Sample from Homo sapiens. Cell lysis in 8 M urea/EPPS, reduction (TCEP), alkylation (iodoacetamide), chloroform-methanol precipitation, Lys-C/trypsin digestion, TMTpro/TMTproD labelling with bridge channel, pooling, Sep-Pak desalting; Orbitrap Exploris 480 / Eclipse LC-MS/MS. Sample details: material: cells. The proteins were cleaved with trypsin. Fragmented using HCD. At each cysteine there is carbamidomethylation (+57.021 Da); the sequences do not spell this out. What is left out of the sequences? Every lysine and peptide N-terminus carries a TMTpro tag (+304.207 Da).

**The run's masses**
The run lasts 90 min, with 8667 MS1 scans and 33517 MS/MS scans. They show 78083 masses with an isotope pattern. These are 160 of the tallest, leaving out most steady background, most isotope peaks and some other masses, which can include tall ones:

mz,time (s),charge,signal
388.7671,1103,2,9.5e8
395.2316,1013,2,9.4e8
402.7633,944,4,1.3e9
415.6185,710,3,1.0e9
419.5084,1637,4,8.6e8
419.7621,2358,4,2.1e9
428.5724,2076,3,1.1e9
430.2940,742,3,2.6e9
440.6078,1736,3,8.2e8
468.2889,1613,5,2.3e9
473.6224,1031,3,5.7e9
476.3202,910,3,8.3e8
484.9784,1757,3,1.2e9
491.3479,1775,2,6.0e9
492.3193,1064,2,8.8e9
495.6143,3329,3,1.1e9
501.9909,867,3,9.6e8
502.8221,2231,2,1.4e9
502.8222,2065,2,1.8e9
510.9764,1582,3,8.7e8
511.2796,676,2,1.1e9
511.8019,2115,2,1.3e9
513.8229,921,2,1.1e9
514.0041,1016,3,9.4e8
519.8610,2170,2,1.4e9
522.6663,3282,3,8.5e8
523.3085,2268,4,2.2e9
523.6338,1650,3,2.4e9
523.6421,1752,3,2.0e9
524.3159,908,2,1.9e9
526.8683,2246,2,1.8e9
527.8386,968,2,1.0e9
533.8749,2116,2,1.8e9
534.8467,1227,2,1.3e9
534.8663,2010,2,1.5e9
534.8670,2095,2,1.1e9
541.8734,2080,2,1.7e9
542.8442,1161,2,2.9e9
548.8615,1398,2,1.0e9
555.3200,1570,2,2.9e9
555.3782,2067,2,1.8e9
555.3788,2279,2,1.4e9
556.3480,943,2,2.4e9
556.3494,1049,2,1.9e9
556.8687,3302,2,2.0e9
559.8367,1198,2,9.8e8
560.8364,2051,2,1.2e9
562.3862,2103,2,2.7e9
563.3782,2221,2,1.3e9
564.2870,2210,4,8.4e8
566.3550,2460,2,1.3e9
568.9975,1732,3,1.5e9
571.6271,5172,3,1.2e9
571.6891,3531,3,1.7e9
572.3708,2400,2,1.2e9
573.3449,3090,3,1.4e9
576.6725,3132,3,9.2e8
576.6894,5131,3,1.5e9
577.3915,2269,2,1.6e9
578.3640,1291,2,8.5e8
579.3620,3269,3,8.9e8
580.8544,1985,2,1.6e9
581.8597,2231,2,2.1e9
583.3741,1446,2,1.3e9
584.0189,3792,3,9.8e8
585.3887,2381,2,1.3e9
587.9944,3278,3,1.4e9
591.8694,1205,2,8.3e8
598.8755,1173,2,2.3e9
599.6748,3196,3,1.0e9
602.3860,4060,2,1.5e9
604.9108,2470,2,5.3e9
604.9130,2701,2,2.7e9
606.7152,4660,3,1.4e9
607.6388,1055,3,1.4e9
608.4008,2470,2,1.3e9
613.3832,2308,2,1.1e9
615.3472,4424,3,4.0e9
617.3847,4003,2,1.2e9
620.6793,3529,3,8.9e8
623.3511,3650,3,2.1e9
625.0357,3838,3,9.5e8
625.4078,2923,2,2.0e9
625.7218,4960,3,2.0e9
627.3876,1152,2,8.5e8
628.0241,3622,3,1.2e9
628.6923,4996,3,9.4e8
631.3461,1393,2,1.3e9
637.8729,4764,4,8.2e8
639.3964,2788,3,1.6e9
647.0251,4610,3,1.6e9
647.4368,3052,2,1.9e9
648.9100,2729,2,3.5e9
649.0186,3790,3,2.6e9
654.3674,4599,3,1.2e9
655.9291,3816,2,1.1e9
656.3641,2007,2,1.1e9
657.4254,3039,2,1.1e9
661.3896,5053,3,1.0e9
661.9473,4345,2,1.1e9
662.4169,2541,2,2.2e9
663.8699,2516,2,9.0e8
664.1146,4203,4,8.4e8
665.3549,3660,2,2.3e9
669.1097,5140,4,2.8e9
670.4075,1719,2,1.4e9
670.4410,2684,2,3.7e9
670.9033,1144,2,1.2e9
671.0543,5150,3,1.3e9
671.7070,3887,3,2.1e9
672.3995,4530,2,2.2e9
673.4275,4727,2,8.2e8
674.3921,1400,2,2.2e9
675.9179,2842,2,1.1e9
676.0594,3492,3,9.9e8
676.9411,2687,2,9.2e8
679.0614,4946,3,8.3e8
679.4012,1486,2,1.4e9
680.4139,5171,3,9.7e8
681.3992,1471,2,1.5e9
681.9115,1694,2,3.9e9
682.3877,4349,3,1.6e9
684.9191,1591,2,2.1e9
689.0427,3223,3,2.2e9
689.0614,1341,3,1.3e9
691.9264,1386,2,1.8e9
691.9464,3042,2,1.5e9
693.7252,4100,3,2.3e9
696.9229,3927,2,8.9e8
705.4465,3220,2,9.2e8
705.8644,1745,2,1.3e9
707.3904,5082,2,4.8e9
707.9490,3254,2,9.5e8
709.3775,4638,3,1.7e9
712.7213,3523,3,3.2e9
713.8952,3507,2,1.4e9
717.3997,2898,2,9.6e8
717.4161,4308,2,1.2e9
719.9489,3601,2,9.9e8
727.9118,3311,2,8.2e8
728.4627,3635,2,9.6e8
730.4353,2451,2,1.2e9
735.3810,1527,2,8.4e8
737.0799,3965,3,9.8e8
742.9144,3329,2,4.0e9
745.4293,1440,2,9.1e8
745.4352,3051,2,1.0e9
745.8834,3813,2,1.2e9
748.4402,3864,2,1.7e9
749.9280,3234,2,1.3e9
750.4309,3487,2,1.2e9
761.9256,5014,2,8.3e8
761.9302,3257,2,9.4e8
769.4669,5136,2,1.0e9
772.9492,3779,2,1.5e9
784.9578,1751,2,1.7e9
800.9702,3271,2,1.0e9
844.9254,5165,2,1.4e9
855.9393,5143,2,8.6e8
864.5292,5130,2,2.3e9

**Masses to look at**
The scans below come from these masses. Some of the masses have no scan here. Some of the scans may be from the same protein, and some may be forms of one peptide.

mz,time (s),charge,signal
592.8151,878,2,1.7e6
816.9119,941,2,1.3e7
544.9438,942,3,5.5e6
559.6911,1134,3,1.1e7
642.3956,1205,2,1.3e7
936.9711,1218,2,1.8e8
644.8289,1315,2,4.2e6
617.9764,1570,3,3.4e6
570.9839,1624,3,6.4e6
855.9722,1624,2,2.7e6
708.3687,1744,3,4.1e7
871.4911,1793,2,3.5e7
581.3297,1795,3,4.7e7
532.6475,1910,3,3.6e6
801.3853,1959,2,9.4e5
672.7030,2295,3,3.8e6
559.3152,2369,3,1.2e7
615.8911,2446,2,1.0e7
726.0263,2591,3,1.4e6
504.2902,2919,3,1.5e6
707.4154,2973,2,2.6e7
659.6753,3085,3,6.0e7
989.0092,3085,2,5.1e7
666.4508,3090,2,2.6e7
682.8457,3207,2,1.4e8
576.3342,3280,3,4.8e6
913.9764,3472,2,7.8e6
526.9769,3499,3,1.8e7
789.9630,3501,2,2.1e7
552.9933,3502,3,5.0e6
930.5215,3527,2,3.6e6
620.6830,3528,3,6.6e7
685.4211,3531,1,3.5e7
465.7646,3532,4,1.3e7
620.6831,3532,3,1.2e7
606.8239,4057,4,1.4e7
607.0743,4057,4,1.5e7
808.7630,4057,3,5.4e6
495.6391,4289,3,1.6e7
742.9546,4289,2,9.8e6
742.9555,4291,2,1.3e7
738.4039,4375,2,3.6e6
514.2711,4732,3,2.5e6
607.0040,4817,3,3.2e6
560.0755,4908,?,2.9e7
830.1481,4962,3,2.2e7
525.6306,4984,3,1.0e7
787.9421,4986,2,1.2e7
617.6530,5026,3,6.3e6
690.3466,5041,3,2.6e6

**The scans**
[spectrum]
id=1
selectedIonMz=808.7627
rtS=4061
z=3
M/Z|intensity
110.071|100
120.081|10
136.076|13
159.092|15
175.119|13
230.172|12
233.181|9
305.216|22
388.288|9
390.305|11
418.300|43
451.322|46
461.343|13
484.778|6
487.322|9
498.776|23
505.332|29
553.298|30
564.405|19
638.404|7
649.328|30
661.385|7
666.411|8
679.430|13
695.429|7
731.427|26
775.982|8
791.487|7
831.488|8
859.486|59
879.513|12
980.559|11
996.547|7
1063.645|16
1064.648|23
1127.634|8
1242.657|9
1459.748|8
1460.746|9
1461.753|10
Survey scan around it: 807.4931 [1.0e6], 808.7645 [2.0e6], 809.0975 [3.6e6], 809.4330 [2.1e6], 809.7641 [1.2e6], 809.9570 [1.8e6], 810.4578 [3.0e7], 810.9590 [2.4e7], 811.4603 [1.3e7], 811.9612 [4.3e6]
Matched peaks: 451.322 y1, 564.405 y2, 679.430 y3, 879.513 y5, 980.559 y6, 1127.634 y7, 1242.657 y8, 418.300 b1, 505.332 b2, 731.427 b4, 859.486 b5, 996.547 b6, 498.776 b6²⁺, 649.328 b8²⁺, 487.322 b2-H2O, 390.305 a1, 831.488 a5, 110.071 imm H, 120.081 imm F, 159.092 imm W, 305.216 tag ion
Peptide call: ISPEQHWDFTAEDLK
Confidence: 99%
Competing matches: none

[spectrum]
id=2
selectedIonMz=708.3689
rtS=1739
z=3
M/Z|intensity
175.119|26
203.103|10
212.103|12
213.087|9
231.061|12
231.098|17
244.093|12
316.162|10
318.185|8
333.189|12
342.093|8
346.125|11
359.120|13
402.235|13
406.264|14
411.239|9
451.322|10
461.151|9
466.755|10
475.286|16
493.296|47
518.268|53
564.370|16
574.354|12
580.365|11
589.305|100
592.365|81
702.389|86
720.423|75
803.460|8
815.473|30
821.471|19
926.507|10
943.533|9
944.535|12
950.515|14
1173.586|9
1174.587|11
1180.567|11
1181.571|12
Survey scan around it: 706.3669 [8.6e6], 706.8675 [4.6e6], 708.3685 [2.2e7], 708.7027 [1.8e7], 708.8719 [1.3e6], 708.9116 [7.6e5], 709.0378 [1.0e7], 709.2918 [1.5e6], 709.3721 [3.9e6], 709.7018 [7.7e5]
Matched peaks: 175.119 y1, 333.189 y3, 518.268 y5, 589.305 y6, 702.389 y7, 815.473 y8, 943.533 y9, 1173.586 y11, 406.264 b1, 493.296 b2, 592.365 b3, 720.423 b4, 821.471 b5, 950.515 b6, 1180.567 b8, 316.162 y3-NH3, 926.507 y9-NH3, 475.286 b2-H2O, 574.354 b3-H2O, 803.460 b5-H2O, 564.370 a3, 203.103 int TE-CO, 213.087 int TE-H2O, 231.061 int DD, 231.098 int TE, 244.093 int DQ, 346.125 int TED, 359.120 int DDQ, 461.151 int TEDD, 1174.587 y11 13C, 1181.571 b8 13C
Peptide call: TSVQTEDDQLIAGQSAR
Confidence: 99%
Competing matches: none

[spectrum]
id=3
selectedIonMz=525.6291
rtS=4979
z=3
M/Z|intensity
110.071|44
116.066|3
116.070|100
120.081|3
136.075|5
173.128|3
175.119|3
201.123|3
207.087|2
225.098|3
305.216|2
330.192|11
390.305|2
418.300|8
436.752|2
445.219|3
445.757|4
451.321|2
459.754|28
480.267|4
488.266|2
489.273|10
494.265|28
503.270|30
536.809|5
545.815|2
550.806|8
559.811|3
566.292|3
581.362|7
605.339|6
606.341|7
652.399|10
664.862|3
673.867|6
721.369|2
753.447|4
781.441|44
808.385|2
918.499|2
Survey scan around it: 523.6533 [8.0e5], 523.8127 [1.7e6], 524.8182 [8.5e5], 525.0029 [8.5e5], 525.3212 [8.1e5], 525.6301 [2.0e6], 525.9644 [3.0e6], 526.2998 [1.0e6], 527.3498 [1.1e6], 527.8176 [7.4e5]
Matched peaks: 116.070 y1, 418.300 b1, 581.362 b2, 652.399 b3, 781.441 b4, 918.499 b5, 459.754 b5²⁺, 503.270 b6²⁺, 559.811 b7²⁺, 673.867 b9²⁺, 494.265 b6-H2O²⁺, 550.806 b7-H2O²⁺, 664.862 b9-H2O²⁺, 390.305 a1, 753.447 a4, 173.128 int SL-CO, 201.123 int SL, 207.087 int HS-H2O, 225.098 int HS, 110.071 imm H, 136.075 imm Y, 305.216 tag ion
Peptide call: LYAEHSLLDLP
Confidence: 99%
Competing matches: none

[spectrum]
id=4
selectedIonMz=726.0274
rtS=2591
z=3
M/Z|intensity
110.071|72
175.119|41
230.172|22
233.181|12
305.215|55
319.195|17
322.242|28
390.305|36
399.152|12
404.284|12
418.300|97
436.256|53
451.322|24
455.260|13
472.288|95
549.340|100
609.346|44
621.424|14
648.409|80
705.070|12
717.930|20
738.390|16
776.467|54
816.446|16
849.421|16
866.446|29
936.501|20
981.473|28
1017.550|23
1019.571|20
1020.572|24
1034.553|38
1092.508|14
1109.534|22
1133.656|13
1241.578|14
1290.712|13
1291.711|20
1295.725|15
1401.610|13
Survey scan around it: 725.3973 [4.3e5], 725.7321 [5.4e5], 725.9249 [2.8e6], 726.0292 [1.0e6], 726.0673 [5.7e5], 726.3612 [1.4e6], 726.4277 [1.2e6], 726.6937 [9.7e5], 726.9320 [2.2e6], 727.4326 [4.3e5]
Matched peaks: 175.119 y1, 472.288 y4, 609.346 y5, 738.390 y6, 866.446 y7, 981.473 y8, 1109.534 y9, 436.256 b1, 549.340 b2, 648.409 b3, 776.467 b4, 936.501 b5, 455.260 y4-NH3, 849.421 y7-NH3, 1092.508 y9-NH3, 110.071 imm H, 305.215 tag ion
Peptide call: MLVQCMQDQEHPSIR
Confidence: 99%
Competing matches: none

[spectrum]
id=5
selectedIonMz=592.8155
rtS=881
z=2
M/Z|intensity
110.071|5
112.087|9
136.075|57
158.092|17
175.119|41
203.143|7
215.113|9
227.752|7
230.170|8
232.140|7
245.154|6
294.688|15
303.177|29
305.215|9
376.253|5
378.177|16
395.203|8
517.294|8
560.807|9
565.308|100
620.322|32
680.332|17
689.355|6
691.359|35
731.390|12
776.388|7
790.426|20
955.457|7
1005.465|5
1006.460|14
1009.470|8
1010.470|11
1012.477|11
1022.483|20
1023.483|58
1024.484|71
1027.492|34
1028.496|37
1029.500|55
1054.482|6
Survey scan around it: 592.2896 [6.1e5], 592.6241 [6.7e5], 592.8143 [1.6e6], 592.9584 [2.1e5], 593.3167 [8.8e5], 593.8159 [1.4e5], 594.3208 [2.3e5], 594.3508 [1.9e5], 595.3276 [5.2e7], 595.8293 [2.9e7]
Matched peaks: 175.119 y1, 232.140 y2, 395.203 y3, 565.308 y5, 680.332 y6, 376.253 b1, 620.322 b3, 691.359 b4, 790.426 b5, 158.092 y1-NH3, 215.113 y2-NH3, 378.177 y3-NH3, 112.087 imm R-NH3, 136.075 imm Y, 305.215 tag ion
Peptide call: AEDAVYGR
Confidence: 99%
Competing matches: none

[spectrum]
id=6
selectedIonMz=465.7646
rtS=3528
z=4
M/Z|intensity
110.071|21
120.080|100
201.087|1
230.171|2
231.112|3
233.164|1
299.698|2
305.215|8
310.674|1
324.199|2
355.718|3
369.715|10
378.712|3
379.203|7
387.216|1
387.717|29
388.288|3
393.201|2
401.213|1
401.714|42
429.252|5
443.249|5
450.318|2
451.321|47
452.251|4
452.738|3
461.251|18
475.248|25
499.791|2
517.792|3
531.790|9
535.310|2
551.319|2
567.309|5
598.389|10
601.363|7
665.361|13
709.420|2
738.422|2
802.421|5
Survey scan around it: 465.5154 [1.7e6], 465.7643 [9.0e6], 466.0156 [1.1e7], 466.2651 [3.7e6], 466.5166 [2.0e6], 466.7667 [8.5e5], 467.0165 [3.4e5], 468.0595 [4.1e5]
Matched peaks: 451.321 y1, 598.389 y2, 299.698 y2²⁺, 452.251 b1, 551.319 b2, 665.361 b3, 802.421 b4, 401.714 b4²⁺, 475.248 b5²⁺, 531.790 b6²⁺, 567.309 b7²⁺, 709.420 y3-H2O, 601.363 b3-CH4SO, 738.422 b4-CH4SO, 393.201 b4-NH3²⁺, 201.087 int AE, 110.071 imm H, 120.080 imm F, 305.215 tag ion
Peptide call: M(+15.99)VNHFIAEFK
Confidence: 99%
Competing matches: none

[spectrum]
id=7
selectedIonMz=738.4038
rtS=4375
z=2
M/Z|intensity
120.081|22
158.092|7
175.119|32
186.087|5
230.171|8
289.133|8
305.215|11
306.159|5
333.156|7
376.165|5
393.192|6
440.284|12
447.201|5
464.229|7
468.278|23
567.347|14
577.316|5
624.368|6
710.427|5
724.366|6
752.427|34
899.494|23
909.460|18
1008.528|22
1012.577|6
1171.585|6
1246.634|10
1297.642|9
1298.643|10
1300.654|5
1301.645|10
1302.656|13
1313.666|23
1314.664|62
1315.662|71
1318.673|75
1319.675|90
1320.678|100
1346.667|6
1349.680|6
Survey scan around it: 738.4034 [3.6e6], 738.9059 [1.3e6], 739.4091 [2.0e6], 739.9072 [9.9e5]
Matched peaks: 175.119 y1, 306.159 y2, 393.192 y3, 464.229 y4, 577.316 y5, 909.460 y8, 1008.528 y9, 468.278 b1, 567.347 b2, 624.368 b3, 752.427 b4, 899.494 b5, 1012.577 b6, 158.092 y1-NH3, 289.133 y2-NH3, 376.165 y3-NH3, 447.201 y4-NH3, 440.284 a1, 333.156 int GQF, 120.081 imm F, 305.215 tag ion
Peptide call: YVGQFLASMR
Confidence: 99%
Competing matches: none

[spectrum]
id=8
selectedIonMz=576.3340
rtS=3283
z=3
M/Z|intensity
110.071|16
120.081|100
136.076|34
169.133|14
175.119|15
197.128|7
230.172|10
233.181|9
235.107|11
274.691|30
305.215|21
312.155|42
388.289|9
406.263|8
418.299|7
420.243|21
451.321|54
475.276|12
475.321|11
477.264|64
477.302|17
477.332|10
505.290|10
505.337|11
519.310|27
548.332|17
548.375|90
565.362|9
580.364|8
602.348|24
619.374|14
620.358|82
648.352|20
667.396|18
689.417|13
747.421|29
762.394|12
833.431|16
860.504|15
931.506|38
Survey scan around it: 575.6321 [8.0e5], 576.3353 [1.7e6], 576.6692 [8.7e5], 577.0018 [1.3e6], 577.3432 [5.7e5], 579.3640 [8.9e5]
Matched peaks: 451.321 y1, 548.375 y2, 274.691 y2²⁺, 420.243 b1, 519.310 b2, 620.358 b3, 931.506 b6, 602.348 b3-H2O, 169.133 int PV-CO, 197.128 int PV, 312.155 int PVD, 120.081 imm F, 305.215 tag ion
Peptide call: DVTPVDFTPK
Confidence: 99%
Competing matches: none

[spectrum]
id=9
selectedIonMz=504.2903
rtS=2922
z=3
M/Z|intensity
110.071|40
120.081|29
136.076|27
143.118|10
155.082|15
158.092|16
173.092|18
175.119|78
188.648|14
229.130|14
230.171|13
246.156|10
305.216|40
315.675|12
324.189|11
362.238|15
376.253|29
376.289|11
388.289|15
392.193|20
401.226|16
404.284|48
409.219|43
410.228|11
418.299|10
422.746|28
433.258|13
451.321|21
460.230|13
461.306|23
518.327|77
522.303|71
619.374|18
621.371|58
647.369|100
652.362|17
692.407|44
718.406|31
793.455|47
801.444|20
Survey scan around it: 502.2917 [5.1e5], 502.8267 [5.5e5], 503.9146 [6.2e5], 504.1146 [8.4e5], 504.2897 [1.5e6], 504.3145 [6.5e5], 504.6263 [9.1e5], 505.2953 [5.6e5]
Matched peaks: 175.119 y1, 246.156 y2, 409.219 y3, 522.303 y4, 621.371 y5, 692.407 y6, 793.455 y7, 404.284 b1, 518.327 b2, 647.369 b3, 718.406 b4, 158.092 y1-NH3, 229.130 y2-NH3, 392.193 y3-NH3, 801.444 b5-H2O, 376.289 a1, 619.374 a3, 155.082 int AT-H2O, 173.092 int AT, 136.076 imm Y, 305.216 tag ion
Peptide call: VNEATAVLYAR
Confidence: 99%
Competing matches: none

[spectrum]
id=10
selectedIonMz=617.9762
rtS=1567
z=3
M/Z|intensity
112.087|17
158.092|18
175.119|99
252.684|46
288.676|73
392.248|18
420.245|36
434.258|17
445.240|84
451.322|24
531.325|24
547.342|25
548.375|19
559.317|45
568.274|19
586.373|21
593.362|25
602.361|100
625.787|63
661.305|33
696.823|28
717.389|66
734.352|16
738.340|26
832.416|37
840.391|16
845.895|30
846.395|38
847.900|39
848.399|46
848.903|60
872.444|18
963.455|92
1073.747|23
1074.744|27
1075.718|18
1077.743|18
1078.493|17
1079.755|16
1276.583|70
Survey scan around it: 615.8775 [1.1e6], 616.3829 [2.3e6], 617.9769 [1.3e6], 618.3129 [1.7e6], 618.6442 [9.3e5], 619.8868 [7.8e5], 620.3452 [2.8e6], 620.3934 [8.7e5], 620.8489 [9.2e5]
Matched peaks: 175.119 y1, 531.325 y5, 602.361 y6, 717.389 y7, 832.416 y8, 963.455 y9, 1078.493 y10, 1276.583 y12, 288.676 b2²⁺, 445.240 b5²⁺, 568.274 b7²⁺, 625.787 b8²⁺, 661.305 b9²⁺, 696.823 b10²⁺, 158.092 y1-NH3, 559.317 b2-NH3, 872.444 b5-NH3, 738.340 b11-H2O²⁺, 112.087 imm R-NH3
Peptide call: RDPTDMDDAATALR
Confidence: 98%
Competing matches: none

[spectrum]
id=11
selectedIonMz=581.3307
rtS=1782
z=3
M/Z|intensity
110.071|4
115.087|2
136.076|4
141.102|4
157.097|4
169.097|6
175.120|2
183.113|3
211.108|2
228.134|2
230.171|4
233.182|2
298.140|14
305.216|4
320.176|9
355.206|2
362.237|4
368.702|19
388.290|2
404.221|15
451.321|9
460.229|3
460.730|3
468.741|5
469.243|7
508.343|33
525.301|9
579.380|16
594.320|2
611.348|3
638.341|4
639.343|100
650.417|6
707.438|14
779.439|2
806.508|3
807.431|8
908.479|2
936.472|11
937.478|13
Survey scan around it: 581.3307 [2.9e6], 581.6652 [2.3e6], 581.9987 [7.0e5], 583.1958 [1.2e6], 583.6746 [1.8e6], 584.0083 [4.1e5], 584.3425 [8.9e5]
Matched peaks: 451.321 y1, 508.343 y2, 579.380 y3, 650.417 y4, 707.438 y5, 806.508 y6, 362.237 b1, 525.301 b2, 639.343 b3, 807.431 b5, 936.472 b6, 611.348 a3, 779.439 a5, 908.479 a6, 141.102 int PA-CO, 157.097 int VG, 169.097 int PA, 228.134 int VGA, 298.140 int PAE, 136.076 imm Y, 305.216 tag ion
Peptide call: GYNPAEVGAAGK
Confidence: 99%
Competing matches: none

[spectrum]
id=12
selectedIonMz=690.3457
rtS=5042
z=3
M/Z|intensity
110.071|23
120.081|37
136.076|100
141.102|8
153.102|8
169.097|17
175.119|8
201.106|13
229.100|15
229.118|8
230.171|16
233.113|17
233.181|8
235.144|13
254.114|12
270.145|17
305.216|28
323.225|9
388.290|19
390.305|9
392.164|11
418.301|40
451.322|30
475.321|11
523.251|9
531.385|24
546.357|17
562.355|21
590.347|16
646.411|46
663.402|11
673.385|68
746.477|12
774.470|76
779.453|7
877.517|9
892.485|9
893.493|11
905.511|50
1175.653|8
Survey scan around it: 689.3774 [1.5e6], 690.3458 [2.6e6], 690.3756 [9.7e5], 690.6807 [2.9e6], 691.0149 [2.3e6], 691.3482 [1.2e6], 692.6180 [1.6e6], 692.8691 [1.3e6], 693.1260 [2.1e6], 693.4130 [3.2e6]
Matched peaks: 233.113 y2, 418.301 b1, 531.385 b2, 646.411 b3, 774.470 b4, 905.511 b5, 390.305 a1, 746.477 a4, 877.517 a5, 141.102 int PA-CO, 169.097 int PA, 201.106 int MP-CO, 229.100 int MP, 229.118 int LD, 270.145 int PAT, 392.164 int PMY, 136.076 imm Y, 305.216 tag ion
Peptide call: ILDQMPATPSSPMYVD
Confidence: 80%
Competing matches: something unlisted, 20%

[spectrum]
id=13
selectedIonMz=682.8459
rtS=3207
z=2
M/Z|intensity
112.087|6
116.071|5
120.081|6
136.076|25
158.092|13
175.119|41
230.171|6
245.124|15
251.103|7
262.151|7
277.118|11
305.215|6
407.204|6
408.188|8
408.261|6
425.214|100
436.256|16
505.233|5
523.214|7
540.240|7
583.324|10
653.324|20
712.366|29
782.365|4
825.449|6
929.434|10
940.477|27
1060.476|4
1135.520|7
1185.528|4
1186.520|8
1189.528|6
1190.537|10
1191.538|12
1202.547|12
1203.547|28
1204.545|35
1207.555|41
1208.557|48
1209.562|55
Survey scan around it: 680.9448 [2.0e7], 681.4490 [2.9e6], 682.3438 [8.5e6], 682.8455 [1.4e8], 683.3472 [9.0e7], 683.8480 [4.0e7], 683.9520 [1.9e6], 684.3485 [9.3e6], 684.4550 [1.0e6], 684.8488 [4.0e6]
Matched peaks: 175.119 y1, 262.151 y2, 425.214 y3, 540.240 y4, 653.324 y5, 782.365 y6, 929.434 y7, 436.256 b1, 583.324 b2, 712.366 b3, 825.449 b4, 940.477 b5, 158.092 y1-NH3, 245.124 y2-NH3, 407.204 y3-H2O, 408.188 y3-NH3, 523.214 y4-NH3, 408.261 a1, 251.103 int YS, 277.118 int FE, 505.233 int FEID, 112.087 imm R-NH3, 120.081 imm F, 136.076 imm Y, 305.215 tag ion
Peptide call: MFEIDYSR
Confidence: 99%
Competing matches: none

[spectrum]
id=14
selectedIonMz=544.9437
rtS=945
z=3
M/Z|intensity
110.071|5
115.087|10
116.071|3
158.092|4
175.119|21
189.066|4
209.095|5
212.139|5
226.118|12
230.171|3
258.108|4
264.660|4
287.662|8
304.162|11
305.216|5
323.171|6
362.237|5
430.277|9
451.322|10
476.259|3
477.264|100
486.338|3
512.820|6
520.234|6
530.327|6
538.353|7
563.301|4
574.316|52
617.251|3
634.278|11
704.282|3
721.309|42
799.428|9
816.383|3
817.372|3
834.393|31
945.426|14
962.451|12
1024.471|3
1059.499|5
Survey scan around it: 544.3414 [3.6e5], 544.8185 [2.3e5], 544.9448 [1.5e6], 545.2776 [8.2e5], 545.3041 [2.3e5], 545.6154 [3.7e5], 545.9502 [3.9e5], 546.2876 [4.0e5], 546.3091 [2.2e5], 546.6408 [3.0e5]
Matched peaks: 175.119 y1, 304.162 y2, 520.234 y4, 634.278 y5, 721.309 y6, 834.393 y7, 962.451 y8, 1059.499 y9, 362.237 b1, 477.264 b2, 574.316 b3, 799.428 b5, 158.092 y1-NH3, 617.251 y5-NH3, 704.282 y6-NH3, 816.383 y7-H2O, 817.372 y7-NH3, 945.426 y8-NH3, 226.118 int PQ, 323.171 int PPQ, 305.216 tag ion
Peptide call: GDPPQLSNSEER
Confidence: 99%
Competing matches: none

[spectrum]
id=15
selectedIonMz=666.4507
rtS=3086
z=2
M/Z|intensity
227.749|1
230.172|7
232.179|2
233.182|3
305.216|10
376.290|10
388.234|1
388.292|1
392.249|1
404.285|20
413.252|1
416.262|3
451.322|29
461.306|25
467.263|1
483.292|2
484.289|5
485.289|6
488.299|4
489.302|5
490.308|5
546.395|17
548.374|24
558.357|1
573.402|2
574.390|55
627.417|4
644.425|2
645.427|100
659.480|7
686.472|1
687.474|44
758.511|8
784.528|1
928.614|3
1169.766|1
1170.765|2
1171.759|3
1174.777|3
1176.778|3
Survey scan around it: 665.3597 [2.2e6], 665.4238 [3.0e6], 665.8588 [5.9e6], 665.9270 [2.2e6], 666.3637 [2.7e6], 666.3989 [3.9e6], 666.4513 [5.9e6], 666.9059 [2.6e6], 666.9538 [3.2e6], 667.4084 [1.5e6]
Matched peaks: 451.322 y1, 548.374 y2, 645.427 y3, 758.511 y4, 928.614 y6, 404.285 b1, 461.306 b2, 574.390 b3, 687.474 b4, 784.528 b5, 627.417 y3-H2O, 376.290 a1, 546.395 a3, 659.480 a4, 305.216 tag ion
Peptide call: VGIIPPK
Confidence: 99%
Competing matches: none

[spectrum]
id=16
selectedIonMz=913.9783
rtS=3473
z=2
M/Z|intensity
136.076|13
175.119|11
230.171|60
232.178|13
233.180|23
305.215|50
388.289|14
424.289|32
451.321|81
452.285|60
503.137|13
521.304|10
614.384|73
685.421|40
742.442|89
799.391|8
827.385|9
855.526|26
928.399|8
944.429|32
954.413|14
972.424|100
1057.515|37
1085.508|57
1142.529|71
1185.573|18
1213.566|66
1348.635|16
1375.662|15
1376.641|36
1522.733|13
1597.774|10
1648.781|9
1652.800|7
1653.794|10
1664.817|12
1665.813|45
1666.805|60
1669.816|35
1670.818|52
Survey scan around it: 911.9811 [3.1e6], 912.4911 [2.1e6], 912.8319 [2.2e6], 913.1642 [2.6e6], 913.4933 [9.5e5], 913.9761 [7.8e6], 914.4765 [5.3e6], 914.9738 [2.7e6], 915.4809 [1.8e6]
Matched peaks: none
Peptide call: unassigned

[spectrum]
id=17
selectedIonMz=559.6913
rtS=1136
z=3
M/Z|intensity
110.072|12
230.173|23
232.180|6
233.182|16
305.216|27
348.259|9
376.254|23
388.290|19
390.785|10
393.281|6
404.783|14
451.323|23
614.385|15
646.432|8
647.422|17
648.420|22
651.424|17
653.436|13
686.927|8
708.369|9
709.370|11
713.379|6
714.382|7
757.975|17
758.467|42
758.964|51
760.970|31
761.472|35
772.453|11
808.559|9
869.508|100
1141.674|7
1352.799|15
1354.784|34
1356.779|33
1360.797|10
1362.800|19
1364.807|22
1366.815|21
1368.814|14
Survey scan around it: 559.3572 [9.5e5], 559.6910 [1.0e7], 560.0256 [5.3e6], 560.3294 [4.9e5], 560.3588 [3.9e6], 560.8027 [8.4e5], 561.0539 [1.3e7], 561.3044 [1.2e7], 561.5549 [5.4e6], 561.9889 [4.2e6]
Matched peaks: 451.323 y1, 614.385 y2, 772.453 y4, 869.508 y5, 376.254 b1, 808.559 b2, 404.783 b2²⁺, 348.259 a1, 305.216 tag ion
Peptide call: AKPGTYK
Confidence: 99%
Competing matches: none

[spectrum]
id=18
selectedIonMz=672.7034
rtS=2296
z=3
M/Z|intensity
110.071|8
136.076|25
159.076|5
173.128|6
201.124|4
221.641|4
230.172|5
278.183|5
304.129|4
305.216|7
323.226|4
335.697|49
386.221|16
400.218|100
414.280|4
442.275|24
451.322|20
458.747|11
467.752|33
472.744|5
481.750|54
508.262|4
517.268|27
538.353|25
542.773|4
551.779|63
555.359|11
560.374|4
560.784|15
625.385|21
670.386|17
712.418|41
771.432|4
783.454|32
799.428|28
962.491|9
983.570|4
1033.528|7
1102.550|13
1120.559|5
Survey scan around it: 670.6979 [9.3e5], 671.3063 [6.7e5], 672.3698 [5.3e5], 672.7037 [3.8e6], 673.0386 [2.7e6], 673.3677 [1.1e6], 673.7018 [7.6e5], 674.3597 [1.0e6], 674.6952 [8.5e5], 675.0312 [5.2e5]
Matched peaks: 451.322 y1, 538.353 y2, 625.385 y3, 712.418 y4, 783.454 y5, 983.570 y7, 442.275 b1, 221.641 b1²⁺, 555.359 b2, 278.183 b2²⁺, 670.386 b3, 335.697 b3²⁺, 799.428 b4, 400.218 b4²⁺, 962.491 b5, 481.750 b5²⁺, 1033.528 b6, 517.268 b6²⁺, 1120.559 b7, 560.784 b7²⁺, 472.744 b5-H2O²⁺, 508.262 b6-H2O²⁺, 1102.550 b7-H2O, 551.779 b7-H2O²⁺, 414.280 a1, 771.432 a4, 159.076 int AS, 173.128 int SI-CO, 201.124 int SI, 110.071 imm H, 136.076 imm Y, 305.216 tag ion
Peptide call: HLDEYASIASSSK
Confidence: 99%
Competing matches: none

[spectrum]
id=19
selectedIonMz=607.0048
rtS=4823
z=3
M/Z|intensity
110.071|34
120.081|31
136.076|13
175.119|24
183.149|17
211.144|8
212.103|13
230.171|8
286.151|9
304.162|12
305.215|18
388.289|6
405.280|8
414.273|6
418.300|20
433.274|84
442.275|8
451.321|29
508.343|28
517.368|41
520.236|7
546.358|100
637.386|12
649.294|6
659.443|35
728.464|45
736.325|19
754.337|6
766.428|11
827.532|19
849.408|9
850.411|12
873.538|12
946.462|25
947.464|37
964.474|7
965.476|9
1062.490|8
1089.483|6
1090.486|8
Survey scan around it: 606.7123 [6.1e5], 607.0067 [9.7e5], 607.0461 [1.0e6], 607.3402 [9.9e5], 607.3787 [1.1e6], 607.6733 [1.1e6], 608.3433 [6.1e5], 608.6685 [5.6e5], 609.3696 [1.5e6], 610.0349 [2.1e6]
Matched peaks: none
Peptide call: unknown

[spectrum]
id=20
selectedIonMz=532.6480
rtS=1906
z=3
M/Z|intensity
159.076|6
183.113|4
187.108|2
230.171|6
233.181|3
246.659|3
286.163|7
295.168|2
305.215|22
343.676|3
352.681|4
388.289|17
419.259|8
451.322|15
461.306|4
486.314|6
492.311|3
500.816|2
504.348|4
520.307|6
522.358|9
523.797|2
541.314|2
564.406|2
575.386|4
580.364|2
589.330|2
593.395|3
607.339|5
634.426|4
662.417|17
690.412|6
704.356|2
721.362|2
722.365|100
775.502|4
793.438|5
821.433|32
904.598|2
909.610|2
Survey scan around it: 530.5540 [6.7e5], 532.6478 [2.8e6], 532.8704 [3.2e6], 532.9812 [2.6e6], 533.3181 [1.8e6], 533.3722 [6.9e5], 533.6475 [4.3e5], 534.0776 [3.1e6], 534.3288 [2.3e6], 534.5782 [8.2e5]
Matched peaks: 451.322 y1, 522.358 y2, 593.395 y3, 662.417 y4, 775.502 y5, 419.259 b1, 520.307 b2, 607.339 b3, 722.365 b4, 821.433 b5, 504.348 y2-H2O, 575.386 y3-H2O, 704.356 b4-H2O, 492.311 a2, 793.438 a5, 183.113 int IS(-18.01), 305.215 tag ion
Peptide call: NTSDVIS(-18.01)AAK
Confidence: 90%
Competing matches: none

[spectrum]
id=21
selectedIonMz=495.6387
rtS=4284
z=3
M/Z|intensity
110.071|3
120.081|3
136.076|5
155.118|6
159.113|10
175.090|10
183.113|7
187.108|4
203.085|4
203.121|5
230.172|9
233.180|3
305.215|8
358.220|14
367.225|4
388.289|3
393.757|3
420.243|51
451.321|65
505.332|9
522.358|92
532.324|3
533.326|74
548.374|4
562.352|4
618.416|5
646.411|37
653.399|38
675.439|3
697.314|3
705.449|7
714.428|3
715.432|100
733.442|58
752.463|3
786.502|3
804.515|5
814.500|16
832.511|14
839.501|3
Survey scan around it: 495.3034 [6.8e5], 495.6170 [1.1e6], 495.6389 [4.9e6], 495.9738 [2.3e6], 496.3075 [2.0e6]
Matched peaks: 451.321 y1, 522.358 y2, 653.399 y3, 752.463 y4, 839.501 y5, 420.243 b1, 533.326 b2, 646.411 b3, 733.442 b4, 832.511 b5, 715.432 b4-H2O, 814.500 b5-H2O, 505.332 a2, 618.416 a3, 705.449 a4, 804.515 a5, 159.113 int SV-CO, 175.090 int MA-CO, 187.108 int SV, 203.085 int MA, 305.215 tag ion
Peptide call: DILSVMAK
Confidence: 99%
Competing matches: none

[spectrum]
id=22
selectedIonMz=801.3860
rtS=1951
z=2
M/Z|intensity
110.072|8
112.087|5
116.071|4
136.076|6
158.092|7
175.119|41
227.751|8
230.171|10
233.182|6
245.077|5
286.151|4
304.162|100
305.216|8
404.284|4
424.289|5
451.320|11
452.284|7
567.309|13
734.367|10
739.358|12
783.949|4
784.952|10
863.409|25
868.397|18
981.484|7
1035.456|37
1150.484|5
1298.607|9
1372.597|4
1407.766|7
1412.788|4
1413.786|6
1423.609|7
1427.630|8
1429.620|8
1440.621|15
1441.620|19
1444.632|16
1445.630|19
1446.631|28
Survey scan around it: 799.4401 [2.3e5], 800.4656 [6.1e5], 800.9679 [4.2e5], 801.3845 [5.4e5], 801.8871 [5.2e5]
Matched peaks: 175.119 y1, 304.162 y2, 734.367 y6, 863.409 y7, 1035.456 y9, 1150.484 y10, 452.284 b1, 567.309 b2, 739.358 b4, 868.397 b5, 981.484 b6, 1298.607 b9, 158.092 y1-NH3, 286.151 y2-H2O, 424.289 a1, 245.077 int DE, 112.087 imm R-NH3, 305.216 tag ion
Peptide call: FDGDELTTDER
Confidence: 99%
Competing matches: none

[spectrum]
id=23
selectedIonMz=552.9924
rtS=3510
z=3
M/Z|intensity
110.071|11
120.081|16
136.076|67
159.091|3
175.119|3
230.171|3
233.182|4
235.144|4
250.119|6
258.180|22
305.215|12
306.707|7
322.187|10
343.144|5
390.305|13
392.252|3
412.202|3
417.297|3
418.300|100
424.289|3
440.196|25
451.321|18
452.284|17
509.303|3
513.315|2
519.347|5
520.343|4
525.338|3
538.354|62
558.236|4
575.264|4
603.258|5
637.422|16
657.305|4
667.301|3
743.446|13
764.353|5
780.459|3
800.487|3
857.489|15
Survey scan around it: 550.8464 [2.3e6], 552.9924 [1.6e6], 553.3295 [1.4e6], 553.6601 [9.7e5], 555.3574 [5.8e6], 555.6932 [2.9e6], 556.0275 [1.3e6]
Matched peaks: 451.321 y1, 538.354 y2, 637.422 y3, 800.487 y4, 418.300 b1, 743.446 b4, 857.489 b5, 520.343 y2-H2O, 390.305 a1, 343.144 int PMN, 440.196 int PPMN, 603.258 int PPMNY, 136.076 imm Y, 305.215 tag ion
Peptide call: IPPMNYVSK
Confidence: 99%
Competing matches: none

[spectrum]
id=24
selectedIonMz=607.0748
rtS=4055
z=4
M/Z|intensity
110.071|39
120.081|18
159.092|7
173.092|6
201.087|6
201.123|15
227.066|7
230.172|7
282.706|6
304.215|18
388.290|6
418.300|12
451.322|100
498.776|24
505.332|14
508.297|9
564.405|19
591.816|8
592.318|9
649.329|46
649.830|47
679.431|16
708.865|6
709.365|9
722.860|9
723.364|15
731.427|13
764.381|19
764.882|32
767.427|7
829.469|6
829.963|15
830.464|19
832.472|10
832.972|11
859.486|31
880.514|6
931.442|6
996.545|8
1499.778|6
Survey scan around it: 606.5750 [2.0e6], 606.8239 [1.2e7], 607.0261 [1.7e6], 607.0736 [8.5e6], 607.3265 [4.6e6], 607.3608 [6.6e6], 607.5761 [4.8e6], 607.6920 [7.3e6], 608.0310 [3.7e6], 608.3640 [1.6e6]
Matched peaks: 451.322 y1, 564.405 y2, 282.706 y2²⁺, 679.431 y3, 418.300 b1, 505.332 b2, 731.427 b4, 859.486 b5, 996.545 b6, 498.776 b6²⁺, 591.816 b7²⁺, 649.329 b8²⁺, 722.860 b9²⁺, 764.381 b10-H2O²⁺, 173.092 int TA, 201.087 int AE, 110.071 imm H, 120.081 imm F, 159.092 imm W, 592.318 b7²⁺ 13C, 649.830 b8²⁺ 13C, 723.364 b9²⁺ 13C, 764.882 b10-H2O²⁺ 13C
Peptide call: ISPEQHWDFTAEDLK selected as M+1
Confidence: 99%
Competing matches: none

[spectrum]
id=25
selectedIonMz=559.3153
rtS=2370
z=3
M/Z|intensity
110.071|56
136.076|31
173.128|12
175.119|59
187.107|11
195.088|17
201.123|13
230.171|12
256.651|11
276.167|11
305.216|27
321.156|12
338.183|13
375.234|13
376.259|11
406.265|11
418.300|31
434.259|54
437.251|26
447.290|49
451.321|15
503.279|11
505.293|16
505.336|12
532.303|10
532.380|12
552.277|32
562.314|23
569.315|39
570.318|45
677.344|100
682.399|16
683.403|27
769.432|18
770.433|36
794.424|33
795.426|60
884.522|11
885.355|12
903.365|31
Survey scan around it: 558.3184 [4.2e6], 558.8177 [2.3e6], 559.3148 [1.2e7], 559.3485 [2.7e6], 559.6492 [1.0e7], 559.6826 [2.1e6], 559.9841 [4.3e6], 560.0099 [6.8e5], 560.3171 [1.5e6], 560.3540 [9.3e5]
Matched peaks: 175.119 y1, 276.167 y2, 375.234 y3, 256.651 y4²⁺, 569.315 y5, 682.399 y6, 769.432 y7, 418.300 b1, 505.336 b2, 794.424 b5, 338.183 int HVT, 110.071 imm H, 305.216 tag ion
Peptide call: ISSSDLSLGHVTR
Confidence: 99%
Competing matches: none

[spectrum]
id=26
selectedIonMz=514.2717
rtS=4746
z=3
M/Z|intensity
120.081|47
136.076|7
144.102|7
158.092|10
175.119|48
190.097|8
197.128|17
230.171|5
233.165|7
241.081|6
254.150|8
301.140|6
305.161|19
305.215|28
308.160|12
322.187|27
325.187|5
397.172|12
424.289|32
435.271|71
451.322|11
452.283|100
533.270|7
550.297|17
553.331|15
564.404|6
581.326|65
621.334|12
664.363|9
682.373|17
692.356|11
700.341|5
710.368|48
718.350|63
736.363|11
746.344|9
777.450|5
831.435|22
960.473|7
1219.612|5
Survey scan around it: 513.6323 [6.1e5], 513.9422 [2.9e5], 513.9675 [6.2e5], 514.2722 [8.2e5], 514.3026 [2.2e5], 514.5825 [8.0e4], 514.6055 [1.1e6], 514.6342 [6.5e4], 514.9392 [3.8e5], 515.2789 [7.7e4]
Matched peaks: 175.119 y1, 322.187 y2, 435.271 y3, 550.297 y4, 621.334 y5, 718.350 y6, 831.435 y7, 960.473 y8, 452.283 b1, 581.326 b2, 710.368 b3, 1219.612 b8, 158.092 y1-NH3, 305.161 y2-NH3, 533.270 y4-NH3, 700.341 y6-H2O, 692.356 b3-H2O, 424.289 a1, 553.331 a2, 682.373 a3, 397.172 int LN(-17.03)AD, 120.081 imm F, 305.215 tag ion
Peptide call: FEELN(-17.03)ADLFR
Confidence: 75%
Competing matches: something unlisted, 25%

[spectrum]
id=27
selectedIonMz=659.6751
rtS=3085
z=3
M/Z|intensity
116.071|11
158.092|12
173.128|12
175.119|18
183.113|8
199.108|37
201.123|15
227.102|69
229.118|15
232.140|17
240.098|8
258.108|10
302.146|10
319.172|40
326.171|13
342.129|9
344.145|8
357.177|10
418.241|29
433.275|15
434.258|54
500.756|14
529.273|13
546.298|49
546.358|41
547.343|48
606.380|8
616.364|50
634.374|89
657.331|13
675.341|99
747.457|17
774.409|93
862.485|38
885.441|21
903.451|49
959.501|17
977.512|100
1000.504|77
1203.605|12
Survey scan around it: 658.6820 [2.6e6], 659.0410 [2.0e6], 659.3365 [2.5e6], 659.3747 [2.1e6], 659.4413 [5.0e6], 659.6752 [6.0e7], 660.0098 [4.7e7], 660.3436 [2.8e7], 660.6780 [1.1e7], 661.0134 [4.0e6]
Matched peaks: 175.119 y1, 232.140 y2, 319.172 y3, 418.241 y4, 546.298 y5, 675.341 y6, 774.409 y7, 903.451 y8, 1000.504 y9, 500.756 y9²⁺, 434.258 b1, 547.343 b2, 634.374 b3, 747.457 b4, 862.485 b5, 977.512 b6, 1203.605 b8, 158.092 y1-NH3, 302.146 y3-NH3, 529.273 y5-NH3, 657.331 y6-H2O, 885.441 y8-H2O, 616.364 b3-H2O, 959.501 b6-H2O, 606.380 a3, 173.128 int LS-CO, 183.113 int LS-H2O, 199.108 int PE-CO, 201.123 int LS, 227.102 int PE, 229.118 int LD, 240.098 int EQ-H2O, 258.108 int EQ, 326.171 int PEV, 342.129 int DPE, 344.145 int LDD, 357.177 int VEQ
Peptide call: ELSLDDPEVEQVSGR
Confidence: 99%
Competing matches: none

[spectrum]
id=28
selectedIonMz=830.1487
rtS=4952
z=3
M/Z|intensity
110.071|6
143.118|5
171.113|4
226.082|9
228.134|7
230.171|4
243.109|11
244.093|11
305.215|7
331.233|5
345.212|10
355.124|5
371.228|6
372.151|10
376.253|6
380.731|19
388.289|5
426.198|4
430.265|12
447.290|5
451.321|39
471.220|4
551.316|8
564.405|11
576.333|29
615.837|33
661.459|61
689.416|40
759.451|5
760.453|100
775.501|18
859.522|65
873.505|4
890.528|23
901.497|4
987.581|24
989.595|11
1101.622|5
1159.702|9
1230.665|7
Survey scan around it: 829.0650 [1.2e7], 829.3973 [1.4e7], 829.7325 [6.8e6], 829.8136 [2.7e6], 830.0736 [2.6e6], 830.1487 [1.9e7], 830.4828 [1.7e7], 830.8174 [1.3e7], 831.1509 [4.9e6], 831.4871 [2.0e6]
Matched peaks: 451.321 y1, 564.405 y2, 661.459 y3, 331.233 y3²⁺, 775.501 y4, 890.528 y5, 989.595 y6, 1159.702 y8, 376.253 b1, 447.290 b2, 576.333 b3, 689.416 b4, 760.453 b5, 859.522 b6, 987.581 b7, 1101.622 b8, 1230.665 b9, 873.505 y5-NH3, 143.118 int AV-CO, 171.113 int AV, 226.082 int NE-H2O, 228.134 int VQ, 243.109 int QN, 244.093 int NE, 372.151 int QNE, 426.198 int VDNP, 471.220 int VQNE, 305.215 tag ion
Peptide call: AAELAVQNEVGLVDNPLK
Confidence: 99%
Competing matches: none

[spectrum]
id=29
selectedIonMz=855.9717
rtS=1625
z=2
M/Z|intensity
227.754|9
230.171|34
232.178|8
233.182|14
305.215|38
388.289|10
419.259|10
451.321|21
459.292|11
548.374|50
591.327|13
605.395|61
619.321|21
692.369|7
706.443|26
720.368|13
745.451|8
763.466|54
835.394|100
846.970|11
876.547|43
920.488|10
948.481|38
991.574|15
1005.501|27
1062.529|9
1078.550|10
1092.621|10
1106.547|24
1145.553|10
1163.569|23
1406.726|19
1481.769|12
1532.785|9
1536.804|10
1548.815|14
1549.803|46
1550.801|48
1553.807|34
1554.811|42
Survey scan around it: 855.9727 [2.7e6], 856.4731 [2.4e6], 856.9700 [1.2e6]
Matched peaks: 451.321 y1, 548.374 y2, 605.395 y3, 706.443 y4, 763.466 y5, 876.547 y6, 991.574 y7, 1092.621 y8, 459.292 b2, 619.321 b3, 720.368 b4, 835.394 b5, 948.481 b6, 1005.501 b7, 1106.547 b8, 1163.569 b9, 745.451 y5-H2O, 1145.553 b9-H2O, 591.327 a3, 692.369 a4, 920.488 a6, 1078.550 a8, 846.970 precursor-H2O²⁺, 305.215 tag ion
Peptide call: PGCTDLGTGPK
Confidence: 99%
Competing matches: none

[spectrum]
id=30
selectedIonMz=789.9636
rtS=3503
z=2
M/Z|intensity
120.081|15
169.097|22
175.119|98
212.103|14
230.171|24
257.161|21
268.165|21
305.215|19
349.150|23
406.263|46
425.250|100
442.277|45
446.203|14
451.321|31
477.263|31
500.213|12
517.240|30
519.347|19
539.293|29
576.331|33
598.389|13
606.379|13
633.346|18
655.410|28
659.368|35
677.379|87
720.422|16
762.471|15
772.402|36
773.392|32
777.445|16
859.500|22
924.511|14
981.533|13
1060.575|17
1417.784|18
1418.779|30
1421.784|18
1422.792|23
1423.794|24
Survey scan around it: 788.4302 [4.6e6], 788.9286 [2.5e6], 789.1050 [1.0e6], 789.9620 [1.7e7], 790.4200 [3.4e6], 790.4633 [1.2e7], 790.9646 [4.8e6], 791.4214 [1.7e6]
Matched peaks: 451.321 y1, 598.389 y2, 655.410 y3, 859.500 y5, 1060.575 y7, 406.263 b1, 519.347 b2, 606.379 b3, 720.422 b4, 777.445 b5, 924.511 b6, 981.533 b7, 120.081 imm F, 305.215 tag ion
Peptide call: TISNGFGFK
Confidence: 99%
Competing matches: none

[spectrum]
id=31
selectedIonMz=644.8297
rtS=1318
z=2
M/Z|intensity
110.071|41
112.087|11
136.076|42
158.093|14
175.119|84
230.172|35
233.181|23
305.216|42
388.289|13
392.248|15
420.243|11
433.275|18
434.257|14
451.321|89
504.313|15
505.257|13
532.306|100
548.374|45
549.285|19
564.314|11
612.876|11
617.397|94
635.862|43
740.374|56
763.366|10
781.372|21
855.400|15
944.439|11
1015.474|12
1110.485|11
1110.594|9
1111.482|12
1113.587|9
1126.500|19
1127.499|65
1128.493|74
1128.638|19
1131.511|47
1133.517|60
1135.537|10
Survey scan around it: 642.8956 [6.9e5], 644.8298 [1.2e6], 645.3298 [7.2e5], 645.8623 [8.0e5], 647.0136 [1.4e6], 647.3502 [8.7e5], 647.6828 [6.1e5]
Matched peaks: 175.119 y1, 740.374 y6, 855.400 y7, 434.257 b1, 549.285 b2, 781.372 b4, 944.439 b5, 1015.474 b6, 158.093 y1-NH3, 763.366 b4-H2O, 112.087 imm R-NH3, 136.076 imm Y, 305.216 tag ion
Peptide call: EDMTYAVR
Confidence: 99%
Competing matches: none

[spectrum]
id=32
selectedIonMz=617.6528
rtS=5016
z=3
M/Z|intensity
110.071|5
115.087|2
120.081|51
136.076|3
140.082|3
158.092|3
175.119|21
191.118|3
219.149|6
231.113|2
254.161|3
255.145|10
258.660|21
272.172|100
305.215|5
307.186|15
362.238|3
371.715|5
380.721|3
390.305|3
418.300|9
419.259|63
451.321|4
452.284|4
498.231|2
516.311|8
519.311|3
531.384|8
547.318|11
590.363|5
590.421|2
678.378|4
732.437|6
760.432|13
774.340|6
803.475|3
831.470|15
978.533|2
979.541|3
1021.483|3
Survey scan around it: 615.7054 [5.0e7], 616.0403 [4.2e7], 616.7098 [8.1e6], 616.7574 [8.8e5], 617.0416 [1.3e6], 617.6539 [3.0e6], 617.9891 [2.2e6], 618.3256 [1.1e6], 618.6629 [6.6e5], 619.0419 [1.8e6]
Matched peaks: 175.119 y1, 272.172 y2, 498.231 y4, 774.340 y6, 362.238 b1, 419.259 b2, 516.311 b3, 760.432 b5, 831.470 b6, 978.533 b7, 158.092 y1-NH3, 254.161 y2-H2O, 255.145 y2-NH3, 732.437 a5, 803.475 a6, 120.081 imm F, 305.215 tag ion, 979.541 b7 13C
Peptide call: GGPPFAFVEFED(-18.01)PR
Confidence: 35%
Competing matches: GGPPFAFVEFE(-18.01)DPR, 35%; GGPPFAFVE(-18.01)FEDPR, 15%

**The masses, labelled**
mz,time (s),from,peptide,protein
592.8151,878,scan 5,AEDAVYGR,SRSF1
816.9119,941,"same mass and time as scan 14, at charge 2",GDPPQLSNSEER,MAP2K4
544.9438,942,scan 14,GDPPQLSNSEER,MAP2K4
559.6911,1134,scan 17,AKPGTYK,NOMO1 (or a close relative)
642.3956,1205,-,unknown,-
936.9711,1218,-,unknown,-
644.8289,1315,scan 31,EDMTYAVR,SRSF1
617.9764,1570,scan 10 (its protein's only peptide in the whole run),RDPTDMDDAATALR,NUDT7 (rests on one peptide)
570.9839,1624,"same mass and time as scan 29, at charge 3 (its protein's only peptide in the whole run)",PGCTDLGTGPK,LIMD1 (rests on one peptide)
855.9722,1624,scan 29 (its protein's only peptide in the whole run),PGCTDLGTGPK,LIMD1 (rests on one peptide)
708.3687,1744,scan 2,TSVQTEDDQLIAGQSAR,CTNNA1 (or a close relative)
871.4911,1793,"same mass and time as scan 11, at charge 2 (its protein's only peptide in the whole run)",GYNPAEVGAAGK,EIF2B5 (rests on one peptide)
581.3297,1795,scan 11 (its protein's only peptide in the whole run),GYNPAEVGAAGK,EIF2B5 (rests on one peptide)
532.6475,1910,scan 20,NTSDVIS(-18.01)AAK,CTNNA1
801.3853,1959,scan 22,FDGDELTTDER,ZZEF1
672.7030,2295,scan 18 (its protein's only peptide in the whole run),HLDEYASIASSSK,LPCAT2 (rests on one peptide)
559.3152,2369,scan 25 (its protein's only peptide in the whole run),ISSSDLSLGHVTR,SHPK (rests on one peptide)
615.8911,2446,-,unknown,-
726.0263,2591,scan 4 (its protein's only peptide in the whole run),MLVQCMQDQEHPSIR,IPO5 (rests on one peptide)
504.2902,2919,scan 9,VNEATAVLYAR,ZZEF1
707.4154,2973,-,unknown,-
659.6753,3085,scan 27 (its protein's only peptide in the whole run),ELSLDDPEVEQVSGR,AARSD1 (rests on one peptide)
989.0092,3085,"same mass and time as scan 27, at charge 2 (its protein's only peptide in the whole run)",ELSLDDPEVEQVSGR,AARSD1 (rests on one peptide)
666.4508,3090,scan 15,VGIIPPK,PSMC6
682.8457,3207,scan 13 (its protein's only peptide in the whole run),MFEIDYSR,GLB1 (rests on one peptide)
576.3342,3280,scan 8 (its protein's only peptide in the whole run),DVTPVDFTPK,GPATCH1 (rests on one peptide)
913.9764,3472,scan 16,unknown,-
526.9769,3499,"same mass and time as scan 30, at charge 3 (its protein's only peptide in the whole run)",TISNGFGFK,RAF1 (rests on one peptide)
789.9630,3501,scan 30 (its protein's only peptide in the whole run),TISNGFGFK,RAF1 (rests on one peptide)
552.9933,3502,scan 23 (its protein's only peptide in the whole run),IPPMNYVSK,LGALS8 (rests on one peptide)
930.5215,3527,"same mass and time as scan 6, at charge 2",M(+15.99)VNHFIAEFK,HSPA8
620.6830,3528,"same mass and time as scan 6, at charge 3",M(+15.99)VNHFIAEFK,HSPA8
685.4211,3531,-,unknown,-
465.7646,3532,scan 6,M(+15.99)VNHFIAEFK,HSPA8
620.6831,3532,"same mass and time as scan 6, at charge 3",M(+15.99)VNHFIAEFK,HSPA8
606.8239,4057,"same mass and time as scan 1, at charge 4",ISPEQHWDFTAEDLK,MAP2K4
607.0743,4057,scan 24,ISPEQHWDFTAEDLK selected as M+1,MAP2K4
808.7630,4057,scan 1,ISPEQHWDFTAEDLK,MAP2K4
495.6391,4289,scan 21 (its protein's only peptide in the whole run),DILSVMAK,PHKA2 (rests on one peptide)
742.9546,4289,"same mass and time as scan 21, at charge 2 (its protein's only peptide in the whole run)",DILSVMAK,PHKA2 (rests on one peptide)
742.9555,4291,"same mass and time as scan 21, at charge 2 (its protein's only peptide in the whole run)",DILSVMAK,PHKA2 (rests on one peptide)
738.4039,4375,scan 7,YVGQFLASMR,ZZEF1
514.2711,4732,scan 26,FEELN(-17.03)ADLFR (uncertain),"HSPA8 (or a close relative), if the peptide is right"
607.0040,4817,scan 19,unknown,-
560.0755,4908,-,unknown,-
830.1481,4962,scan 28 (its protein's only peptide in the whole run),AAELAVQNEVGLVDNPLK,DNAJC17 (rests on one peptide)
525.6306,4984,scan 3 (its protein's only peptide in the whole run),LYAEHSLLDLP,CPTP (rests on one peptide)
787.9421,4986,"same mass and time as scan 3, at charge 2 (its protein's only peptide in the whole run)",LYAEHSLLDLP,CPTP (rests on one peptide)
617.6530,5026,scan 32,GGPPFAFVEFED(-18.01)PR (site uncertain),SRSF1
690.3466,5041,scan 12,ILDQMPATPSSPMYVD (uncertain),"MAP2K4, if the peptide is right"

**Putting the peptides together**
- Scans 1, 14 and 24: 2 peptides of Dual specificity mitogen-activated protein kinase kinase 4 (MAP2K4, P45985). These scans cover residues 89-103 and 323-334 of its 399 residues. Scan 12 may belong here too.
- Scans 2 and 20: 2 peptides of Catenin alpha-1 (CTNNA1, P35221). These scans cover residues 654-670 and 738-747 of its 906 residues. 1 of the peptides could also come from a close relative.
- Scans 5, 31 and 32: 3 peptides of Serine/arginine-rich splicing factor 1 (SRSF1, Q07955). These scans cover residues 52-65, 67-74 and 166-173 of its 248 residues.
- Scans 7, 9 and 22: 3 peptides of Zinc finger ZZ-type and EF-hand domain-containing protein 1 (ZZEF1, O43149). These scans cover residues 997-1006, 2503-2513 and 2610-2620 of its 2961 residues.